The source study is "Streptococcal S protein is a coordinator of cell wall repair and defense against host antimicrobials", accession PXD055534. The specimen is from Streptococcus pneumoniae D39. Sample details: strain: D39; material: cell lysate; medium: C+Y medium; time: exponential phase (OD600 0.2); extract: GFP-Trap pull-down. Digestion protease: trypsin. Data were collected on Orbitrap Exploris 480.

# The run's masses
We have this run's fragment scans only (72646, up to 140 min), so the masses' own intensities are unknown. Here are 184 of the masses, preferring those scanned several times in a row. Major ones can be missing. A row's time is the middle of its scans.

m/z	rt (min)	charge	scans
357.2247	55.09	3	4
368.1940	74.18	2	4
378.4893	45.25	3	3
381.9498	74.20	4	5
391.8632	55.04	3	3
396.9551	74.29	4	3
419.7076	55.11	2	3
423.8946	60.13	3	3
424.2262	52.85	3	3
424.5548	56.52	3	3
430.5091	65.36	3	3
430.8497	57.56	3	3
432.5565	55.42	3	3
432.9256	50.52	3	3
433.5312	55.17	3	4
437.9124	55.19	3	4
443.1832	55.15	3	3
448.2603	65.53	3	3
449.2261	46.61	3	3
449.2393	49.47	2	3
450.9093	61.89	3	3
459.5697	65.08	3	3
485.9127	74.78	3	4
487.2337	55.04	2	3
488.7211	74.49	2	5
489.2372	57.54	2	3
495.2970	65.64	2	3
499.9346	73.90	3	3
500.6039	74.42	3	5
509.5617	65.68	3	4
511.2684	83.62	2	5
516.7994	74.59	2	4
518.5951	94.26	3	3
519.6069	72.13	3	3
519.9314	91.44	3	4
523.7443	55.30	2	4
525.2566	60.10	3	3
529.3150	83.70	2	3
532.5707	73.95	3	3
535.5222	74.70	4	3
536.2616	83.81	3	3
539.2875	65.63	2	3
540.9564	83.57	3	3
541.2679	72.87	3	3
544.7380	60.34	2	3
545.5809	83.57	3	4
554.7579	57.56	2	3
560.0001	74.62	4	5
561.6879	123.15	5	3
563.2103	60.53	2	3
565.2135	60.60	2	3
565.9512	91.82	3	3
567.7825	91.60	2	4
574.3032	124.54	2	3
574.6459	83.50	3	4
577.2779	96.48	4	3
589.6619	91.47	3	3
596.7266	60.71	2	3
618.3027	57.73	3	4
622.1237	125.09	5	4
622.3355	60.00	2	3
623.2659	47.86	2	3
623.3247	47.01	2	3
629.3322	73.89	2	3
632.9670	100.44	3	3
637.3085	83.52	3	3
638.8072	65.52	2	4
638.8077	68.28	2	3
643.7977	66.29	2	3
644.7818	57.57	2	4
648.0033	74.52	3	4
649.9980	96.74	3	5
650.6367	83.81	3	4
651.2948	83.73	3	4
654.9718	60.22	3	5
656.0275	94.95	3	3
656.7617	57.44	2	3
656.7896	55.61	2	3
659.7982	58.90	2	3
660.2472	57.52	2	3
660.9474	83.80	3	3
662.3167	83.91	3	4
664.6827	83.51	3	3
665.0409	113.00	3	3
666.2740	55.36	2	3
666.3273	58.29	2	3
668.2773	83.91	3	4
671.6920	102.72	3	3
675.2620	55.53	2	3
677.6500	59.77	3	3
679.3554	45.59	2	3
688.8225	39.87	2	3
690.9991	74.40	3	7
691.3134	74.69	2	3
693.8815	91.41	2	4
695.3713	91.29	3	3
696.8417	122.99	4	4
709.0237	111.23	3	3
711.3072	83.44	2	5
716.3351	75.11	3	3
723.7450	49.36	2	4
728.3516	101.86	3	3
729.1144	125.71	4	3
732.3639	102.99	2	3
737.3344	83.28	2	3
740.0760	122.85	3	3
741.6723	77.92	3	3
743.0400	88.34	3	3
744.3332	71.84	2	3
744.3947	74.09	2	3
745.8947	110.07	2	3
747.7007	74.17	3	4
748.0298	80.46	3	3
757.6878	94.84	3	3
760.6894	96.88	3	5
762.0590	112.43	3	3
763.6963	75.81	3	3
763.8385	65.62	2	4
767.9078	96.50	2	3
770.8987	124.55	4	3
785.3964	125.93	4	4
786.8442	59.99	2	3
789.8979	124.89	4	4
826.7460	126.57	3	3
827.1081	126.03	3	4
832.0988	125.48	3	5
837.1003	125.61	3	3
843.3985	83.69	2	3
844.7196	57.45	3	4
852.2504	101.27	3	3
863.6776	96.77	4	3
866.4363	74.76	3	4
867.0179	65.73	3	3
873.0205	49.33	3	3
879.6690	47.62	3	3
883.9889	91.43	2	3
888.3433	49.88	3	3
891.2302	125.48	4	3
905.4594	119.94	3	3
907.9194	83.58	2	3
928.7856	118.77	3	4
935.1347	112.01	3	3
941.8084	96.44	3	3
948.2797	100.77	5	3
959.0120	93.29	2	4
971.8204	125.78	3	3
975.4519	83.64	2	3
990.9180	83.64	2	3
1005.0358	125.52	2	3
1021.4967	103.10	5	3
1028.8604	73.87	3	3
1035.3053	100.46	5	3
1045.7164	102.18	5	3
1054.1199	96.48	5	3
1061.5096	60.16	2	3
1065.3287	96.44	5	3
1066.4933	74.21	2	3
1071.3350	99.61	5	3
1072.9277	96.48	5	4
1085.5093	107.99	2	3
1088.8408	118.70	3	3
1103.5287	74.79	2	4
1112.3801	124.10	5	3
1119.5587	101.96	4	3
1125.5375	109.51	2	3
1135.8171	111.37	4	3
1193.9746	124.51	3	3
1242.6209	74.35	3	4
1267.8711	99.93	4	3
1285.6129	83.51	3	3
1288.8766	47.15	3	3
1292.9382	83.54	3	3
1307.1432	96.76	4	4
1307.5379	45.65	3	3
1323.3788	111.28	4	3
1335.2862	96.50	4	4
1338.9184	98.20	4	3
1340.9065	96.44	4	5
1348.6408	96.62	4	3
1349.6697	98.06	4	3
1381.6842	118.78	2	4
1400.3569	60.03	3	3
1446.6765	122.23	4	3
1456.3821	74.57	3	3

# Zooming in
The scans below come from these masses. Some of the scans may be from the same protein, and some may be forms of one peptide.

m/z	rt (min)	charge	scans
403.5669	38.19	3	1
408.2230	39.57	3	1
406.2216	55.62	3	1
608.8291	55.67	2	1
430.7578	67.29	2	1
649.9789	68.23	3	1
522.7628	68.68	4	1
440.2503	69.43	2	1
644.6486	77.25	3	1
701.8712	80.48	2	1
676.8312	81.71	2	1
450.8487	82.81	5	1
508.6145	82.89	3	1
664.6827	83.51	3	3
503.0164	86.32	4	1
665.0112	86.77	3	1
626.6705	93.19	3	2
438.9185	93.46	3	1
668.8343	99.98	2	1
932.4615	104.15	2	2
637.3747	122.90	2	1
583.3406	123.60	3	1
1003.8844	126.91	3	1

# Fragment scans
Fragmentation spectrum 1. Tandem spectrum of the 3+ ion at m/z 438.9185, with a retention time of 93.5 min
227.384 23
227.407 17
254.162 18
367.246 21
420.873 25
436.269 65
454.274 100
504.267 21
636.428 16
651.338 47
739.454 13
Leading candidate: RPLSPLFDIEK [99%]
Source protein: Ribose-phosphate pyrophosphokinase 1 (prs1, P65239)
Fragment assignments:
504.267  y4
651.338  y5
254.162  b2
367.246  b3
454.274  b4
436.269  b4-H2O

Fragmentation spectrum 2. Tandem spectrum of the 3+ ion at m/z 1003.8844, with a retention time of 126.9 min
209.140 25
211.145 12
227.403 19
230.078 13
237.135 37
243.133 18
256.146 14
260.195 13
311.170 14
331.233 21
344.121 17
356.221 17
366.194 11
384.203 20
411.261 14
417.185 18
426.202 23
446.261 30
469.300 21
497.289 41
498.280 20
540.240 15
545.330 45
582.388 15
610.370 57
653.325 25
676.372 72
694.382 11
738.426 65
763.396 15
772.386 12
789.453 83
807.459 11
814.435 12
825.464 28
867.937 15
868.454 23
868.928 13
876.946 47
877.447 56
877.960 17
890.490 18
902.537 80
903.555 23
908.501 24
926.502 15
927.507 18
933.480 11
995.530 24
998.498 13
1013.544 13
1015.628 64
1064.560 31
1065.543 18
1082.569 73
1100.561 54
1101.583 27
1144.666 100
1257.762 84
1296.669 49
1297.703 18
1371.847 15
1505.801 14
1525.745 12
Leading candidate: HVFILQSTSSPVNDNLLEILIMVDALK [99%]
Source protein: Ribose-phosphate pyrophosphokinase 1 (prs1, P65239)
Fragment assignments:
260.195  y2
331.233  y3
446.261  y4
545.330  y5
676.372  y6
789.453  y7
902.537  y8
1015.628  y9
1144.666  y10
1257.762  y11
237.135  b2
384.203  b3
497.289  b4
610.370  b5
738.426  b6
825.464  b7
926.502  b8
1013.544  b9
1100.561  b10
1296.669  b12
1525.745  b14
763.396  b14²⁺
876.946  b16²⁺
933.480  b17²⁺
366.194  b3-H2O
807.459  b7-H2O
908.501  b8-H2O
995.530  b9-H2O
1082.569  b10-H2O
867.937  b16-H2O²⁺
209.140  a2
230.078  internal-ND
243.133  internal-LE
311.170  internal-PVN
344.121  internal-NDN
356.221  internal-LLE
469.300  internal-LLEI
540.240  internal-PVNDN
653.325  internal-PVNDNL
877.447  b16²⁺ M+1

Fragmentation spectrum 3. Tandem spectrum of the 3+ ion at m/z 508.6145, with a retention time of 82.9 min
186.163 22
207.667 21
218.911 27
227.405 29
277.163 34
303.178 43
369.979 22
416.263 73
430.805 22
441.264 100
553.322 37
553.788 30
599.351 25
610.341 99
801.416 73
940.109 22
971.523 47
Leading candidate: SDLRVTELGHIQR [90%]
Source protein: ATP-dependent 6-phosphofructokinase (pfkA, Q04L24)
Fragment assignments:
303.178  y2
416.263  y3
553.322  y4
277.163  y4²⁺
610.341  y5
441.264  y11³⁺
801.416  b7
971.523  b9

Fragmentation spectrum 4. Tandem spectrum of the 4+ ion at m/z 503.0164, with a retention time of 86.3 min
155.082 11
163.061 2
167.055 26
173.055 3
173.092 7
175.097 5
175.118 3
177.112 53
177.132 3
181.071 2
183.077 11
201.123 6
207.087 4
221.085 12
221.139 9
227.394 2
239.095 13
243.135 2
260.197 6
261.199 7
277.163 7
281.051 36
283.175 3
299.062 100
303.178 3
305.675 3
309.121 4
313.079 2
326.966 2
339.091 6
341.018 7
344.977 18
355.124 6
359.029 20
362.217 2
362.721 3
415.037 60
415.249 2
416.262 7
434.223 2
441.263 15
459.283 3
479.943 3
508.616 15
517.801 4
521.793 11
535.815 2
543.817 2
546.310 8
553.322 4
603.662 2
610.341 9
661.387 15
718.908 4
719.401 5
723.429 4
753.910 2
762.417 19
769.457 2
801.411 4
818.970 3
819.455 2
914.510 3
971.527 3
Against scan 3, the neutral mass is about 485.21 Da heavier. Recurring here: that scan's y2, y3, y4, y4²⁺, y5 and y11³⁺.
Leading candidate: EAGDISDLRVTELGHIQR [99%]
Source protein: ATP-dependent 6-phosphofructokinase (pfkA, Q04L24)
Fragment assignments:
175.118  y1
303.178  y2
416.262  y3
553.322  y4
277.163  y4²⁺
610.341  y5
305.675  y5²⁺
723.429  y6
362.217  y6²⁺
661.387  y11²⁺
441.263  y11³⁺
718.908  y12²⁺
762.417  y13²⁺
508.616  y13³⁺
818.970  y14²⁺
546.310  y14³⁺
603.662  y16³⁺
753.910  y13-NH3²⁺
183.077  b2-H2O
355.124  b4-H2O
173.092  a2

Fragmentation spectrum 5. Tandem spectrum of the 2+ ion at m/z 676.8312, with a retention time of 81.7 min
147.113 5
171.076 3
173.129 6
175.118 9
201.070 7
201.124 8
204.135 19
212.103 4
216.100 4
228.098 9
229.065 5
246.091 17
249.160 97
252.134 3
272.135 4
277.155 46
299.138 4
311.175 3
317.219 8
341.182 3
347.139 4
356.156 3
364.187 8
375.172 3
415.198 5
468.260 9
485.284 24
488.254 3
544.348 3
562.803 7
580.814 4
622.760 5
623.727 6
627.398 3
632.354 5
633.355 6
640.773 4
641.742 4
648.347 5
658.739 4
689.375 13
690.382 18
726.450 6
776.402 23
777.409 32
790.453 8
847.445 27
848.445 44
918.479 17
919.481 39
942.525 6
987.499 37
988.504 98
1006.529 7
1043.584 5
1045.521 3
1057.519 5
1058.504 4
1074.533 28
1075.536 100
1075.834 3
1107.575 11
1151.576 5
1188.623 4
Leading candidate: MNTSEVM[+15.9949]NIIGK [99%]
Source protein: Ribose-phosphate pyrophosphokinase 1 (prs1, P65239)
Fragment assignments:
147.113  y1
204.135  y2
317.219  y3
544.348  y5
790.453  y7
1006.529  y9
1107.575  y10
246.091  b2
347.139  b3
726.450  y7-CH4SO
942.525  y9-CH4SO
229.065  b2-NH3
375.172  internal-M[+15.9949]NI
488.254  internal-M[+15.9949]NII

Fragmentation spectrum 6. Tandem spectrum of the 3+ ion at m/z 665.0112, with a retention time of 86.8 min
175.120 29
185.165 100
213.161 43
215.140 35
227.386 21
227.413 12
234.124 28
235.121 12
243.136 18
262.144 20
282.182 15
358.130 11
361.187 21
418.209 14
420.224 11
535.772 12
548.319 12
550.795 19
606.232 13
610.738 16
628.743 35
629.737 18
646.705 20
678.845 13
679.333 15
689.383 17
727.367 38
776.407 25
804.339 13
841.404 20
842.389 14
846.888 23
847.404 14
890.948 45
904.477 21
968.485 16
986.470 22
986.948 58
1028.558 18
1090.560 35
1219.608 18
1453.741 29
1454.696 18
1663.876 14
Leading candidate: IVVNNPHEADIELSSLN[+0.9840]K [85%]
Source protein: ATP-dependent 6-phosphofructokinase (pfkA, Q04L24)
Fragment assignments:
262.144  y2
1090.560  y10
1219.608  y11
678.845  y12²⁺
1453.741  y13
727.367  y13²⁺
841.404  y15²⁺
890.948  y16²⁺
213.161  b2
185.165  a2

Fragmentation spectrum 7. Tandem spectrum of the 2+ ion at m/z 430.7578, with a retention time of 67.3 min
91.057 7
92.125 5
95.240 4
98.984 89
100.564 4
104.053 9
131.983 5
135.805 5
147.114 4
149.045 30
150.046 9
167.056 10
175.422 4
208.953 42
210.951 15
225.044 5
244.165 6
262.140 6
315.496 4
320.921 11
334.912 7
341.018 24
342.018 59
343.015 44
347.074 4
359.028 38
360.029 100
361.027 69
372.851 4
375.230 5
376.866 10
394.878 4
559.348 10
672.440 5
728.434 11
Leading candidate: TSIAIIDK [90%]
Source protein: Ribose-phosphate pyrophosphokinase 1 (prs1, P65239)
Fragment assignments:
147.114  y1
262.140  y2
375.230  y3
559.348  y5
672.440  y6

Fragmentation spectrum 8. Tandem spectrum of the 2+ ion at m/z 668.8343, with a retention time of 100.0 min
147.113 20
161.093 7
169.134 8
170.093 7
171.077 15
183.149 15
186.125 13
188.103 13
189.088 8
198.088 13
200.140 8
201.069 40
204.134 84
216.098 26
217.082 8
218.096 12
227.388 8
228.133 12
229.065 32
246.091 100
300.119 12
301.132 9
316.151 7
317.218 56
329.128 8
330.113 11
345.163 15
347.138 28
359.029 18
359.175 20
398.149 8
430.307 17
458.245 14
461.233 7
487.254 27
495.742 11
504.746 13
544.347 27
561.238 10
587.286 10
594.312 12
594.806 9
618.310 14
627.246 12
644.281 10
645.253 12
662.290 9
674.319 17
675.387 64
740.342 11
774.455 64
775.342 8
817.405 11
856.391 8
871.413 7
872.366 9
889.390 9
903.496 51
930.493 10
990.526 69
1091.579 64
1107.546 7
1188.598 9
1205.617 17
Against scan 5, this peptide measures about 15.99 Da lighter. The peaks in common include scan 5's b2, b3, y1, y2, y3 and y5. Shifted by that mass: that scan's y7 to 774.455, y9 to 990.526, y10 to 1091.579.
Leading candidate: MNTSEVMNIIGK [99%]
Source protein: Ribose-phosphate pyrophosphokinase 1 (prs1, P65239)
Fragment assignments:
147.113  y1
204.134  y2
317.218  y3
430.307  y4
544.347  y5
675.387  y6
774.455  y7
903.496  y8
990.526  y9
1091.579  y10
1205.617  y11
246.091  b2
347.138  b3
186.125  y2-H2O
487.254  y9-NH3²⁺
1188.598  y11-NH3
594.312  y11-H2O²⁺
594.806  y11-NH3²⁺
229.065  b2-NH3
329.128  b3-H2O
330.113  b3-NH3
645.253  b6-NH3
218.096  a2
161.093  internal-TS-CO
171.077  internal-TS-H2O
188.103  internal-NT-CO
189.088  internal-TS
198.088  internal-NT-H2O
200.140  internal-NI-CO
216.098  internal-NT
217.082  internal-SE
228.133  internal-NI
316.151  internal-SEV
359.175  internal-MNI
458.245  internal-VMNI

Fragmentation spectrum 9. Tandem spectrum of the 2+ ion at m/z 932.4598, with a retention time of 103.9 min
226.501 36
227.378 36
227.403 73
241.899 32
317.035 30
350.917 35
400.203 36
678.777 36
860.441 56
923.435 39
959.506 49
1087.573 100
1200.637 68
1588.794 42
Leading candidate: QFSDGEIQVNIEESIR [90%]
Source protein: Ribose-phosphate pyrophosphokinase 1 (prs1, P65239)
Fragment assignments:
860.441  y7
959.506  y8
1087.573  y9
1200.637  y10
1588.794  y14
923.435  precursor-H2O²⁺

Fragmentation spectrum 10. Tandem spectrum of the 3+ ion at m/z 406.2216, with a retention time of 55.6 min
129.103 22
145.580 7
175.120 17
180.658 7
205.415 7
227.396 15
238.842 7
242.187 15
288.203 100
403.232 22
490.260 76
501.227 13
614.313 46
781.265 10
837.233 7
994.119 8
Leading candidate: LKEAGDISDLR [99%]
Source protein: ATP-dependent 6-phosphofructokinase (pfkA, Q04L24)
Fragment assignments:
175.120  y1
288.203  y2
403.232  y3
490.260  y4
242.187  b2
614.313  b6

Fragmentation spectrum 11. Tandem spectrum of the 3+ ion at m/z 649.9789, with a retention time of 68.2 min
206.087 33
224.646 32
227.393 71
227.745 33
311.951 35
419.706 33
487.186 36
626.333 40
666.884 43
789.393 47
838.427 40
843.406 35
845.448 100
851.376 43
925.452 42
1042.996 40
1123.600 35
Leading candidate: GM[+15.9949]VGSDYVVVSPDHGGVTR [60%]
Source protein: Ribose-phosphate pyrophosphokinase 1 (prs1, P65239), if the peptide is right
Fragment assignments:
626.333  y6
838.427  y8
419.706  y8²⁺
925.452  y9
1123.600  y11

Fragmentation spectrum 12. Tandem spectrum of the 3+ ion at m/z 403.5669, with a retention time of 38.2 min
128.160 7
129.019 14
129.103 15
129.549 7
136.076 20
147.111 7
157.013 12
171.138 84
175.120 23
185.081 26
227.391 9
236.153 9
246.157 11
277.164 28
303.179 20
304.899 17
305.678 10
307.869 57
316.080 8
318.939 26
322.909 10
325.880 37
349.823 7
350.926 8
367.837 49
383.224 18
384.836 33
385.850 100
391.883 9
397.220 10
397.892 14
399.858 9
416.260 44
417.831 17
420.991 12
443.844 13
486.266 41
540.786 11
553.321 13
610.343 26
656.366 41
Against scan 3, the neutral mass is about 315.14 Da lighter. Shared peaks include scan 3's y2, y3, y4, y4²⁺ and y5. Moved by the same mass: that scan's b7 to 486.266 (b4 here), b9 to 656.366 (b6 here).
Leading candidate: RVTELGHIQR [99%]
Source protein: ATP-dependent 6-phosphofructokinase (pfkA, Q04L24)
Fragment assignments:
175.120  y1
303.179  y2
416.260  y3
553.321  y4
277.164  y4²⁺
610.343  y5
305.678  y5²⁺
486.266  b4
656.366  b6
397.220  b7²⁺
397.892  precursor-NH3³⁺

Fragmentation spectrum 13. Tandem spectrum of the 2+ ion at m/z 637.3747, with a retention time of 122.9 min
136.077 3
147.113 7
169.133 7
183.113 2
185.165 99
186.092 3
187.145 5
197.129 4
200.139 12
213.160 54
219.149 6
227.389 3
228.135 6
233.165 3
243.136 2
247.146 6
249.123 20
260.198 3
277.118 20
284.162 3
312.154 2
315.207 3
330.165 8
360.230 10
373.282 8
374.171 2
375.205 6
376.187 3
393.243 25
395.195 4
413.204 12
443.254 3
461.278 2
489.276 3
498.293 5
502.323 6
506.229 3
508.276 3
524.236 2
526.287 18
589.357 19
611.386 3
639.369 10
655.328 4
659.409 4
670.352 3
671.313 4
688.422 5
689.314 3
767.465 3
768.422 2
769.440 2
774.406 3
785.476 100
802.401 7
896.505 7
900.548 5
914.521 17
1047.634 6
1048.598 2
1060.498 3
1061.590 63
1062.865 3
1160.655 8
Leading candidate: IVFEPVSELLK [99%]
Source protein: UPF0342 protein SPD_1206 (SPD_1206, Q04JX5) (or a close relative)
Fragment assignments:
147.113  y1
260.198  y2
373.282  y3
502.323  y4
589.357  y5
688.422  y6
785.476  y7
393.243  y7²⁺
914.521  y8
1061.590  y9
1160.655  y10
213.160  b2
360.230  b3
489.276  b4
767.465  y7-H2O
896.505  y8-H2O
185.165  a2
461.278  a4
169.133  internal-PV-CO
197.129  internal-PV
219.149  internal-VF-CO
243.136  internal-EL
247.146  internal-VF
249.123  internal-FE-CO
277.118  internal-FE
284.162  internal-PVS
312.154  internal-SEL-H2O
330.165  internal-SEL
374.171  internal-FEP
376.187  internal-VFE
413.204  internal-EPVS
443.254  internal-SELL
526.287  internal-PVSEL
639.369  internal-PVSELL

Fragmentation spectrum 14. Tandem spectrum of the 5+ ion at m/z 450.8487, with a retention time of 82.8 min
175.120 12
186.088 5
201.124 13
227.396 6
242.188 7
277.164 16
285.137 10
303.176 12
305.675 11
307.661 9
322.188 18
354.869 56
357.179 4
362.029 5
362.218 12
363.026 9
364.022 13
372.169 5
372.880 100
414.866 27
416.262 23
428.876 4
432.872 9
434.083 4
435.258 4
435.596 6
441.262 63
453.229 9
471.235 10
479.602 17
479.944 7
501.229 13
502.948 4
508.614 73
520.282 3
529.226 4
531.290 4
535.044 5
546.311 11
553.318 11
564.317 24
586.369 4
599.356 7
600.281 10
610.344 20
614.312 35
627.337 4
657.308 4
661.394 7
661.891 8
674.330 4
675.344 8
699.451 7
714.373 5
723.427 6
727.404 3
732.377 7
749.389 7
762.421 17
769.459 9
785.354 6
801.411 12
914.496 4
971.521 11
Compared with scan 4, this peptide measures about 241.17 Da heavier. Shared peaks include scan 4's y5²⁺, y6, y6²⁺, y11²⁺, y11³⁺, y13²⁺, y13³⁺ and y14³⁺.
Leading candidate: LKEAGDISDLRVTELGHIQR [99%]
Source protein: ATP-dependent 6-phosphofructokinase (pfkA, Q04L24)
Fragment assignments:
175.120  y1
303.176  y2
416.262  y3
553.318  y4
277.164  y4²⁺
610.344  y5
305.675  y5²⁺
723.427  y6
362.218  y6²⁺
661.394  y11²⁺
441.262  y11³⁺
479.602  y12³⁺
762.421  y13²⁺
508.614  y13³⁺
546.311  y14³⁺
627.337  y17³⁺
242.188  b2
614.312  b6
307.661  b6²⁺
727.404  b7
201.124  internal-IS
357.179  internal-AGDI
661.891  y11²⁺ M+1

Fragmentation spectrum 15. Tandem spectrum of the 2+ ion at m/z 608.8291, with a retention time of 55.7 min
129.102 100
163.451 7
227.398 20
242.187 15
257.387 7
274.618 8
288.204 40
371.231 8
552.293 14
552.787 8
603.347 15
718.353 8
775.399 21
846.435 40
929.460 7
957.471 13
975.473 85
Leading candidate: LKEAGDISDLR [99%]
Source protein: ATP-dependent 6-phosphofructokinase (pfkA, Q04L24)
Fragment assignments:
288.204  y2
603.347  y5
775.399  y7
846.435  y8
975.473  y9
552.293  y10²⁺
242.187  b2
371.231  b3
929.460  b9
957.471  y9-H2O

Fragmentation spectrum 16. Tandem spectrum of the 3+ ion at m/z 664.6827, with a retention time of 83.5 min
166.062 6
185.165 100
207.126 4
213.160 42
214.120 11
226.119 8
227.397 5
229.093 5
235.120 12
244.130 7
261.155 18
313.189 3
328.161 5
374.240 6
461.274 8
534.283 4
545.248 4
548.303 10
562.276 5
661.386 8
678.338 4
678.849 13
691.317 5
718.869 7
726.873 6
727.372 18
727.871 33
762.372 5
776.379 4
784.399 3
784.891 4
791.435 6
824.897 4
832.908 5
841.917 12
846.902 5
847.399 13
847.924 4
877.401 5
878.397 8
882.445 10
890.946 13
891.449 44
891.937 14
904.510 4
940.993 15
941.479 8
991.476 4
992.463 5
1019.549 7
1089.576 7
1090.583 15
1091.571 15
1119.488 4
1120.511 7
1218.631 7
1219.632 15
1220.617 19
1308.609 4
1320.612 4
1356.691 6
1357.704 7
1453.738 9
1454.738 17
Relative to scan 6, this peptide measures about 0.99 Da lighter. Recurring here: that scan's b2. Shifted by that mass, divided by the ion's charge: that scan's y2 to 261.155, y10 to 1089.576, y11 to 1218.631, y12²⁺ to 678.338, y13²⁺ to 726.873.
Leading candidate: IVVNNPHEADIELSSLNK [99%]
Source protein: ATP-dependent 6-phosphofructokinase (pfkA, Q04L24)
Fragment assignments:
261.155  y2
374.240  y3
461.274  y4
548.303  y5
661.386  y6
1089.576  y10
1218.631  y11
678.338  y12²⁺
726.873  y13²⁺
213.160  b2
244.130  y2-NH3
185.165  a2
313.189  internal-VVN
328.161  internal-VNN

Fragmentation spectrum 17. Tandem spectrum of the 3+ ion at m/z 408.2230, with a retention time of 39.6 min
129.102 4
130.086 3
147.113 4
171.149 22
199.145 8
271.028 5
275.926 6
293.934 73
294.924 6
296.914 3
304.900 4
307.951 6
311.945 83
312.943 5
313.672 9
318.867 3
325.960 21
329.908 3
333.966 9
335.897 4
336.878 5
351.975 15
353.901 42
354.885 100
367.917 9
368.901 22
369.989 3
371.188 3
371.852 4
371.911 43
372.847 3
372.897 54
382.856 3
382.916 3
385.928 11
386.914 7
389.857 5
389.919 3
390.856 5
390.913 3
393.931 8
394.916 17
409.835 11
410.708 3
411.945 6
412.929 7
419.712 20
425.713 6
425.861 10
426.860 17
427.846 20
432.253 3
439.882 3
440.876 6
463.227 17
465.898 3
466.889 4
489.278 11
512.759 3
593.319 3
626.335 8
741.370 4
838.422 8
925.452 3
Leading candidate: VVVSPDHGGVTR [90%]
Source protein: Ribose-phosphate pyrophosphokinase 1 (prs1, P65239)
Fragment assignments:
432.253  y4
489.278  y5
626.335  y6
313.672  y6²⁺
741.370  y7
371.188  y7²⁺
838.422  y8
419.712  y8²⁺
925.452  y9
463.227  y9²⁺
512.759  y10²⁺
199.145  b2
410.708  y8-H2O²⁺
171.149  a2

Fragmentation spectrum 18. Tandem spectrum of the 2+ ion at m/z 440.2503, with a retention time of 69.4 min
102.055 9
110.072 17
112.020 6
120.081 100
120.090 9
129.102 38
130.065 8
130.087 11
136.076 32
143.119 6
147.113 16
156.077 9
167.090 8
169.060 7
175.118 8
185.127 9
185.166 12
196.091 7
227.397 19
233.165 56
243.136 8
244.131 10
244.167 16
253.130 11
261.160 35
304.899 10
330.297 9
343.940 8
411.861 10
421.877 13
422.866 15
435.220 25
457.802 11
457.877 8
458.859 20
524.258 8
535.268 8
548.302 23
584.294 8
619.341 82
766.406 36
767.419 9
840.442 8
Leading candidate: LFALSSNK [99%]
Source protein: Ribose-phosphate pyrophosphokinase 1 (prs1, P65239)
Fragment assignments:
147.113  y1
435.220  y4
548.302  y5
766.406  y7
261.160  b2
619.341  b6
129.102  y1-H2O
130.087  y1-NH3
244.131  y2-NH3
233.165  a2
185.127  internal-AL
120.081  F immonium

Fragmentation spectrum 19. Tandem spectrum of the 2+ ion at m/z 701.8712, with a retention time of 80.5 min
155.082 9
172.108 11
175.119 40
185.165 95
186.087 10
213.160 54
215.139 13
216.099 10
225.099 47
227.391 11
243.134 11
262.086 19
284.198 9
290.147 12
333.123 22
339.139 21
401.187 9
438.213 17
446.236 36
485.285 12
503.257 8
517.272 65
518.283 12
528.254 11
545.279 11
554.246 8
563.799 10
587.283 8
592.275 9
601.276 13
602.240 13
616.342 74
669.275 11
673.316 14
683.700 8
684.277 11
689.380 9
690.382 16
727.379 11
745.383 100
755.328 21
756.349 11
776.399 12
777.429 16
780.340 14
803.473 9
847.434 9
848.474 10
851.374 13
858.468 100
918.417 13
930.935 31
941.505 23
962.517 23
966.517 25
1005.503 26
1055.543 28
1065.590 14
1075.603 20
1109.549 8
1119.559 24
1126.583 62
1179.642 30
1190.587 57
Leading candidate: LVANM[+15.9949]LEVAGVDR [99%]
Source protein: Ribose-phosphate pyrophosphokinase 1 (prs1, P65239)
Fragment assignments:
175.119  y1
290.147  y2
446.236  y4
517.272  y5
616.342  y6
745.383  y7
858.468  y8
1005.503  y9
503.257  y9²⁺
1119.559  y10
1190.587  y11
213.160  b2
284.198  b3
545.279  b5
727.379  y7-H2O
941.505  y9-CH4SO
1055.543  y10-CH4SO
1126.583  y11-CH4SO
587.283  y11-NH3²⁺
528.254  b5-NH3
185.165  a2
186.087  internal-AN
215.139  internal-LE-CO
243.134  internal-LE
262.086  internal-NM[+15.9949]
333.123  internal-ANM[+15.9949]

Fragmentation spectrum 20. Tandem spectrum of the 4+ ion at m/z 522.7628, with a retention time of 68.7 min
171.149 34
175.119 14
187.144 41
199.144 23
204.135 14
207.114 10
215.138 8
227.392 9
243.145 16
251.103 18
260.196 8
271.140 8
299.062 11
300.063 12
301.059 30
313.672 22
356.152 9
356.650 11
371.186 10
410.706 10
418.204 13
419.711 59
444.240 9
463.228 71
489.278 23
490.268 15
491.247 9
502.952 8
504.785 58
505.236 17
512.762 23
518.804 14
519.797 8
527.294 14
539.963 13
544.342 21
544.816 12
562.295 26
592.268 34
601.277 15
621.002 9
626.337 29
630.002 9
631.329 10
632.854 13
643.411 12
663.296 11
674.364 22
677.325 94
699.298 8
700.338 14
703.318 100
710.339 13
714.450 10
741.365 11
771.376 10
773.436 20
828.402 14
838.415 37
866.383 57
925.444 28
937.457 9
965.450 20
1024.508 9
Compared with scan 17, the neutral mass is about 865.37 Da heavier. Shared peaks include that scan's y6²⁺, y7, y7²⁺, y8, y8²⁺, y9, y9²⁺ and y10²⁺.
Leading candidate: RGMVGSDYVVVSPDHGGVTR [99%]
Source protein: Ribose-phosphate pyrophosphokinase 1 (prs1, P65239)
Fragment assignments:
175.119  y1
489.278  y5
626.337  y6
313.672  y6²⁺
741.365  y7
371.186  y7²⁺
838.415  y8
419.711  y8²⁺
925.444  y9
463.228  y9²⁺
1024.508  y10
512.762  y10²⁺
562.295  y11²⁺
444.240  b4
703.318  b7
866.383  b8
965.450  b9
410.706  y8-H2O²⁺
937.457  a9
171.149  internal-VV-CO
199.144  internal-VV
Further peaks fit a co-eluting peptide: GGGVVFGPTPR, charge 2, m/z 522.29; its peaks: b4 271.140, y5 527.294, y6 674.364, y7 773.436

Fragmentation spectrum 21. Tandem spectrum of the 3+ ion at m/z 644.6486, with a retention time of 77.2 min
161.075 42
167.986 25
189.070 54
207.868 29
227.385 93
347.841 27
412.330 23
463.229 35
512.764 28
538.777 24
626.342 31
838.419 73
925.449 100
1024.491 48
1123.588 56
Against scan 20, this peptide measures about 156.10 Da lighter. The peaks in common include scan 20's y6, y8, y9, y9²⁺ and y10²⁺.
Leading candidate: GMVGSDYVVVSPDHGGVTR [90%]
Source protein: Ribose-phosphate pyrophosphokinase 1 (prs1, P65239)
Fragment assignments:
626.342  y6
838.419  y8
925.449  y9
463.229  y9²⁺
512.764  y10²⁺
1123.588  y11
189.070  b2
161.075  a2

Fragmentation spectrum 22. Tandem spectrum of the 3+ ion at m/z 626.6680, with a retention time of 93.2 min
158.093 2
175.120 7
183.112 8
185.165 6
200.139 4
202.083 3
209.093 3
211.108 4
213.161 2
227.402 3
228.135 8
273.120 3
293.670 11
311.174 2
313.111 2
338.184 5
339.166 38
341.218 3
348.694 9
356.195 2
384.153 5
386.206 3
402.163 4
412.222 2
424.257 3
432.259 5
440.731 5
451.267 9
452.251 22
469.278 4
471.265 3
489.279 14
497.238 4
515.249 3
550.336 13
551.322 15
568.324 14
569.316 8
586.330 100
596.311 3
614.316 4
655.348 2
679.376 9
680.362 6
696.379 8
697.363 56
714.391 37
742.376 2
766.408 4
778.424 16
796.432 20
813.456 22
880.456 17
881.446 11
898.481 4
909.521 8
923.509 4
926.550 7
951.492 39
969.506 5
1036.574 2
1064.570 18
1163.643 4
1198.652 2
Leading candidate: no peptide assigned

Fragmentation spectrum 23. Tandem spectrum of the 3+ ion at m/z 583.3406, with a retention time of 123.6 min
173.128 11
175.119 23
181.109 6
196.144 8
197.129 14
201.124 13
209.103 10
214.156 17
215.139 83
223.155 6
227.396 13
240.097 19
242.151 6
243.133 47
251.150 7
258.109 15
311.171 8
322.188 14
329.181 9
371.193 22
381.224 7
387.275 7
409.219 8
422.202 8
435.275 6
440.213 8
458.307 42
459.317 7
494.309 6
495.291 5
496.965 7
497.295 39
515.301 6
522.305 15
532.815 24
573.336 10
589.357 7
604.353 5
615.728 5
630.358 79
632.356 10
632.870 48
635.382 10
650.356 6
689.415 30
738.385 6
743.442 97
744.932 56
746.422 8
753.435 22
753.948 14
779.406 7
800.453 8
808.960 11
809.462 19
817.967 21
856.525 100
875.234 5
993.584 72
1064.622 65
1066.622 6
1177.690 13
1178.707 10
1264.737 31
Leading candidate: IEQISIAHLLGDAIVR [99%]
Source protein: Ribose-phosphate pyrophosphokinase 1 (prs1, P65239)
Fragment assignments:
175.119  y1
387.275  y3
458.307  y4
573.336  y5
630.358  y6
743.442  y7
856.525  y8
993.584  y9
497.295  y9²⁺
1064.622  y10
532.815  y10²⁺
589.357  y11²⁺
1264.737  y12
632.870  y12²⁺
689.415  y13²⁺
753.435  y14²⁺
817.967  y15²⁺
243.133  b2
371.193  b3
744.932  y14-NH3²⁺
808.960  y15-H2O²⁺
215.139  a2
173.128  internal-IS-CO
181.109  internal-AH-CO
201.124  internal-IS
209.103  internal-AH
214.156  internal-QI-CO
223.155  internal-HL-CO
240.097  internal-EQ-H2O
242.151  internal-QI
251.150  internal-HL
258.109  internal-EQ
311.171  internal-QIS-H2O
322.188  internal-IAH
329.181  internal-QIS
409.219  internal-SIAH
435.275  internal-IAHL
809.462  y15-H2O²⁺ M+1

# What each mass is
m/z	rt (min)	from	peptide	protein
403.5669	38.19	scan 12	RVTELGHIQR	pfkA
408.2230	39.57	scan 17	VVVSPDHGGVTR	prs1
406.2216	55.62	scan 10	LKEAGDISDLR	pfkA
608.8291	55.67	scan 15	LKEAGDISDLR	pfkA
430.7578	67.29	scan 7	TSIAIIDK	prs1
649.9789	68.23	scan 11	GM[+15.9949]VGSDYVVVSPDHGGVTR (uncertain)	prs1, if the peptide is right
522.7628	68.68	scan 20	RGMVGSDYVVVSPDHGGVTR	prs1
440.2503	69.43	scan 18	LFALSSNK	prs1
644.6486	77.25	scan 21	GMVGSDYVVVSPDHGGVTR	prs1
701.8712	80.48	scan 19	LVANM[+15.9949]LEVAGVDR	prs1
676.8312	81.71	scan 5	MNTSEVM[+15.9949]NIIGK	prs1
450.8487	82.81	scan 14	LKEAGDISDLRVTELGHIQR	pfkA
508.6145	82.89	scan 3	SDLRVTELGHIQR	pfkA
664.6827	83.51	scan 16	IVVNNPHEADIELSSLNK	pfkA
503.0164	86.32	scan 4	EAGDISDLRVTELGHIQR	pfkA
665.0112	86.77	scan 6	IVVNNPHEADIELSSLN[+0.9840]K	pfkA
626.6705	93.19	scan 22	no label	-
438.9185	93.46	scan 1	RPLSPLFDIEK	prs1
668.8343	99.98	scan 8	MNTSEVMNIIGK	prs1
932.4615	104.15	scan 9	QFSDGEIQVNIEESIR	prs1
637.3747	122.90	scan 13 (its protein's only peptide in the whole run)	IVFEPVSELLK	SPD_1206 (or a close relative) (rests on one peptide)
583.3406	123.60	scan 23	IEQISIAHLLGDAIVR	prs1
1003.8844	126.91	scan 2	HVFILQSTSSPVNDNLLEILIMVDALK	prs1

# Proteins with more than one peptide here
- Scans 1, 2, 5, 7, 8, 9, 17, 18, 19, 20, 21 and 23: 11 peptides of Ribose-phosphate pyrophosphokinase 1 (prs1, P65239). These scans cover residues 8-15, 36-51, 54-80, 113-125, 160-179, 189-196, 203-214, 290-305 and 310-320 of its 322 residues. Scan 11 may belong here too.
- Scans 3, 4, 6, 10, 12, 14, 15 and 16: 6 peptides of ATP-dependent 6-phosphofructokinase (pfkA, Q04L24). These scans cover residues 234-253 and 315-332 of its 335 residues.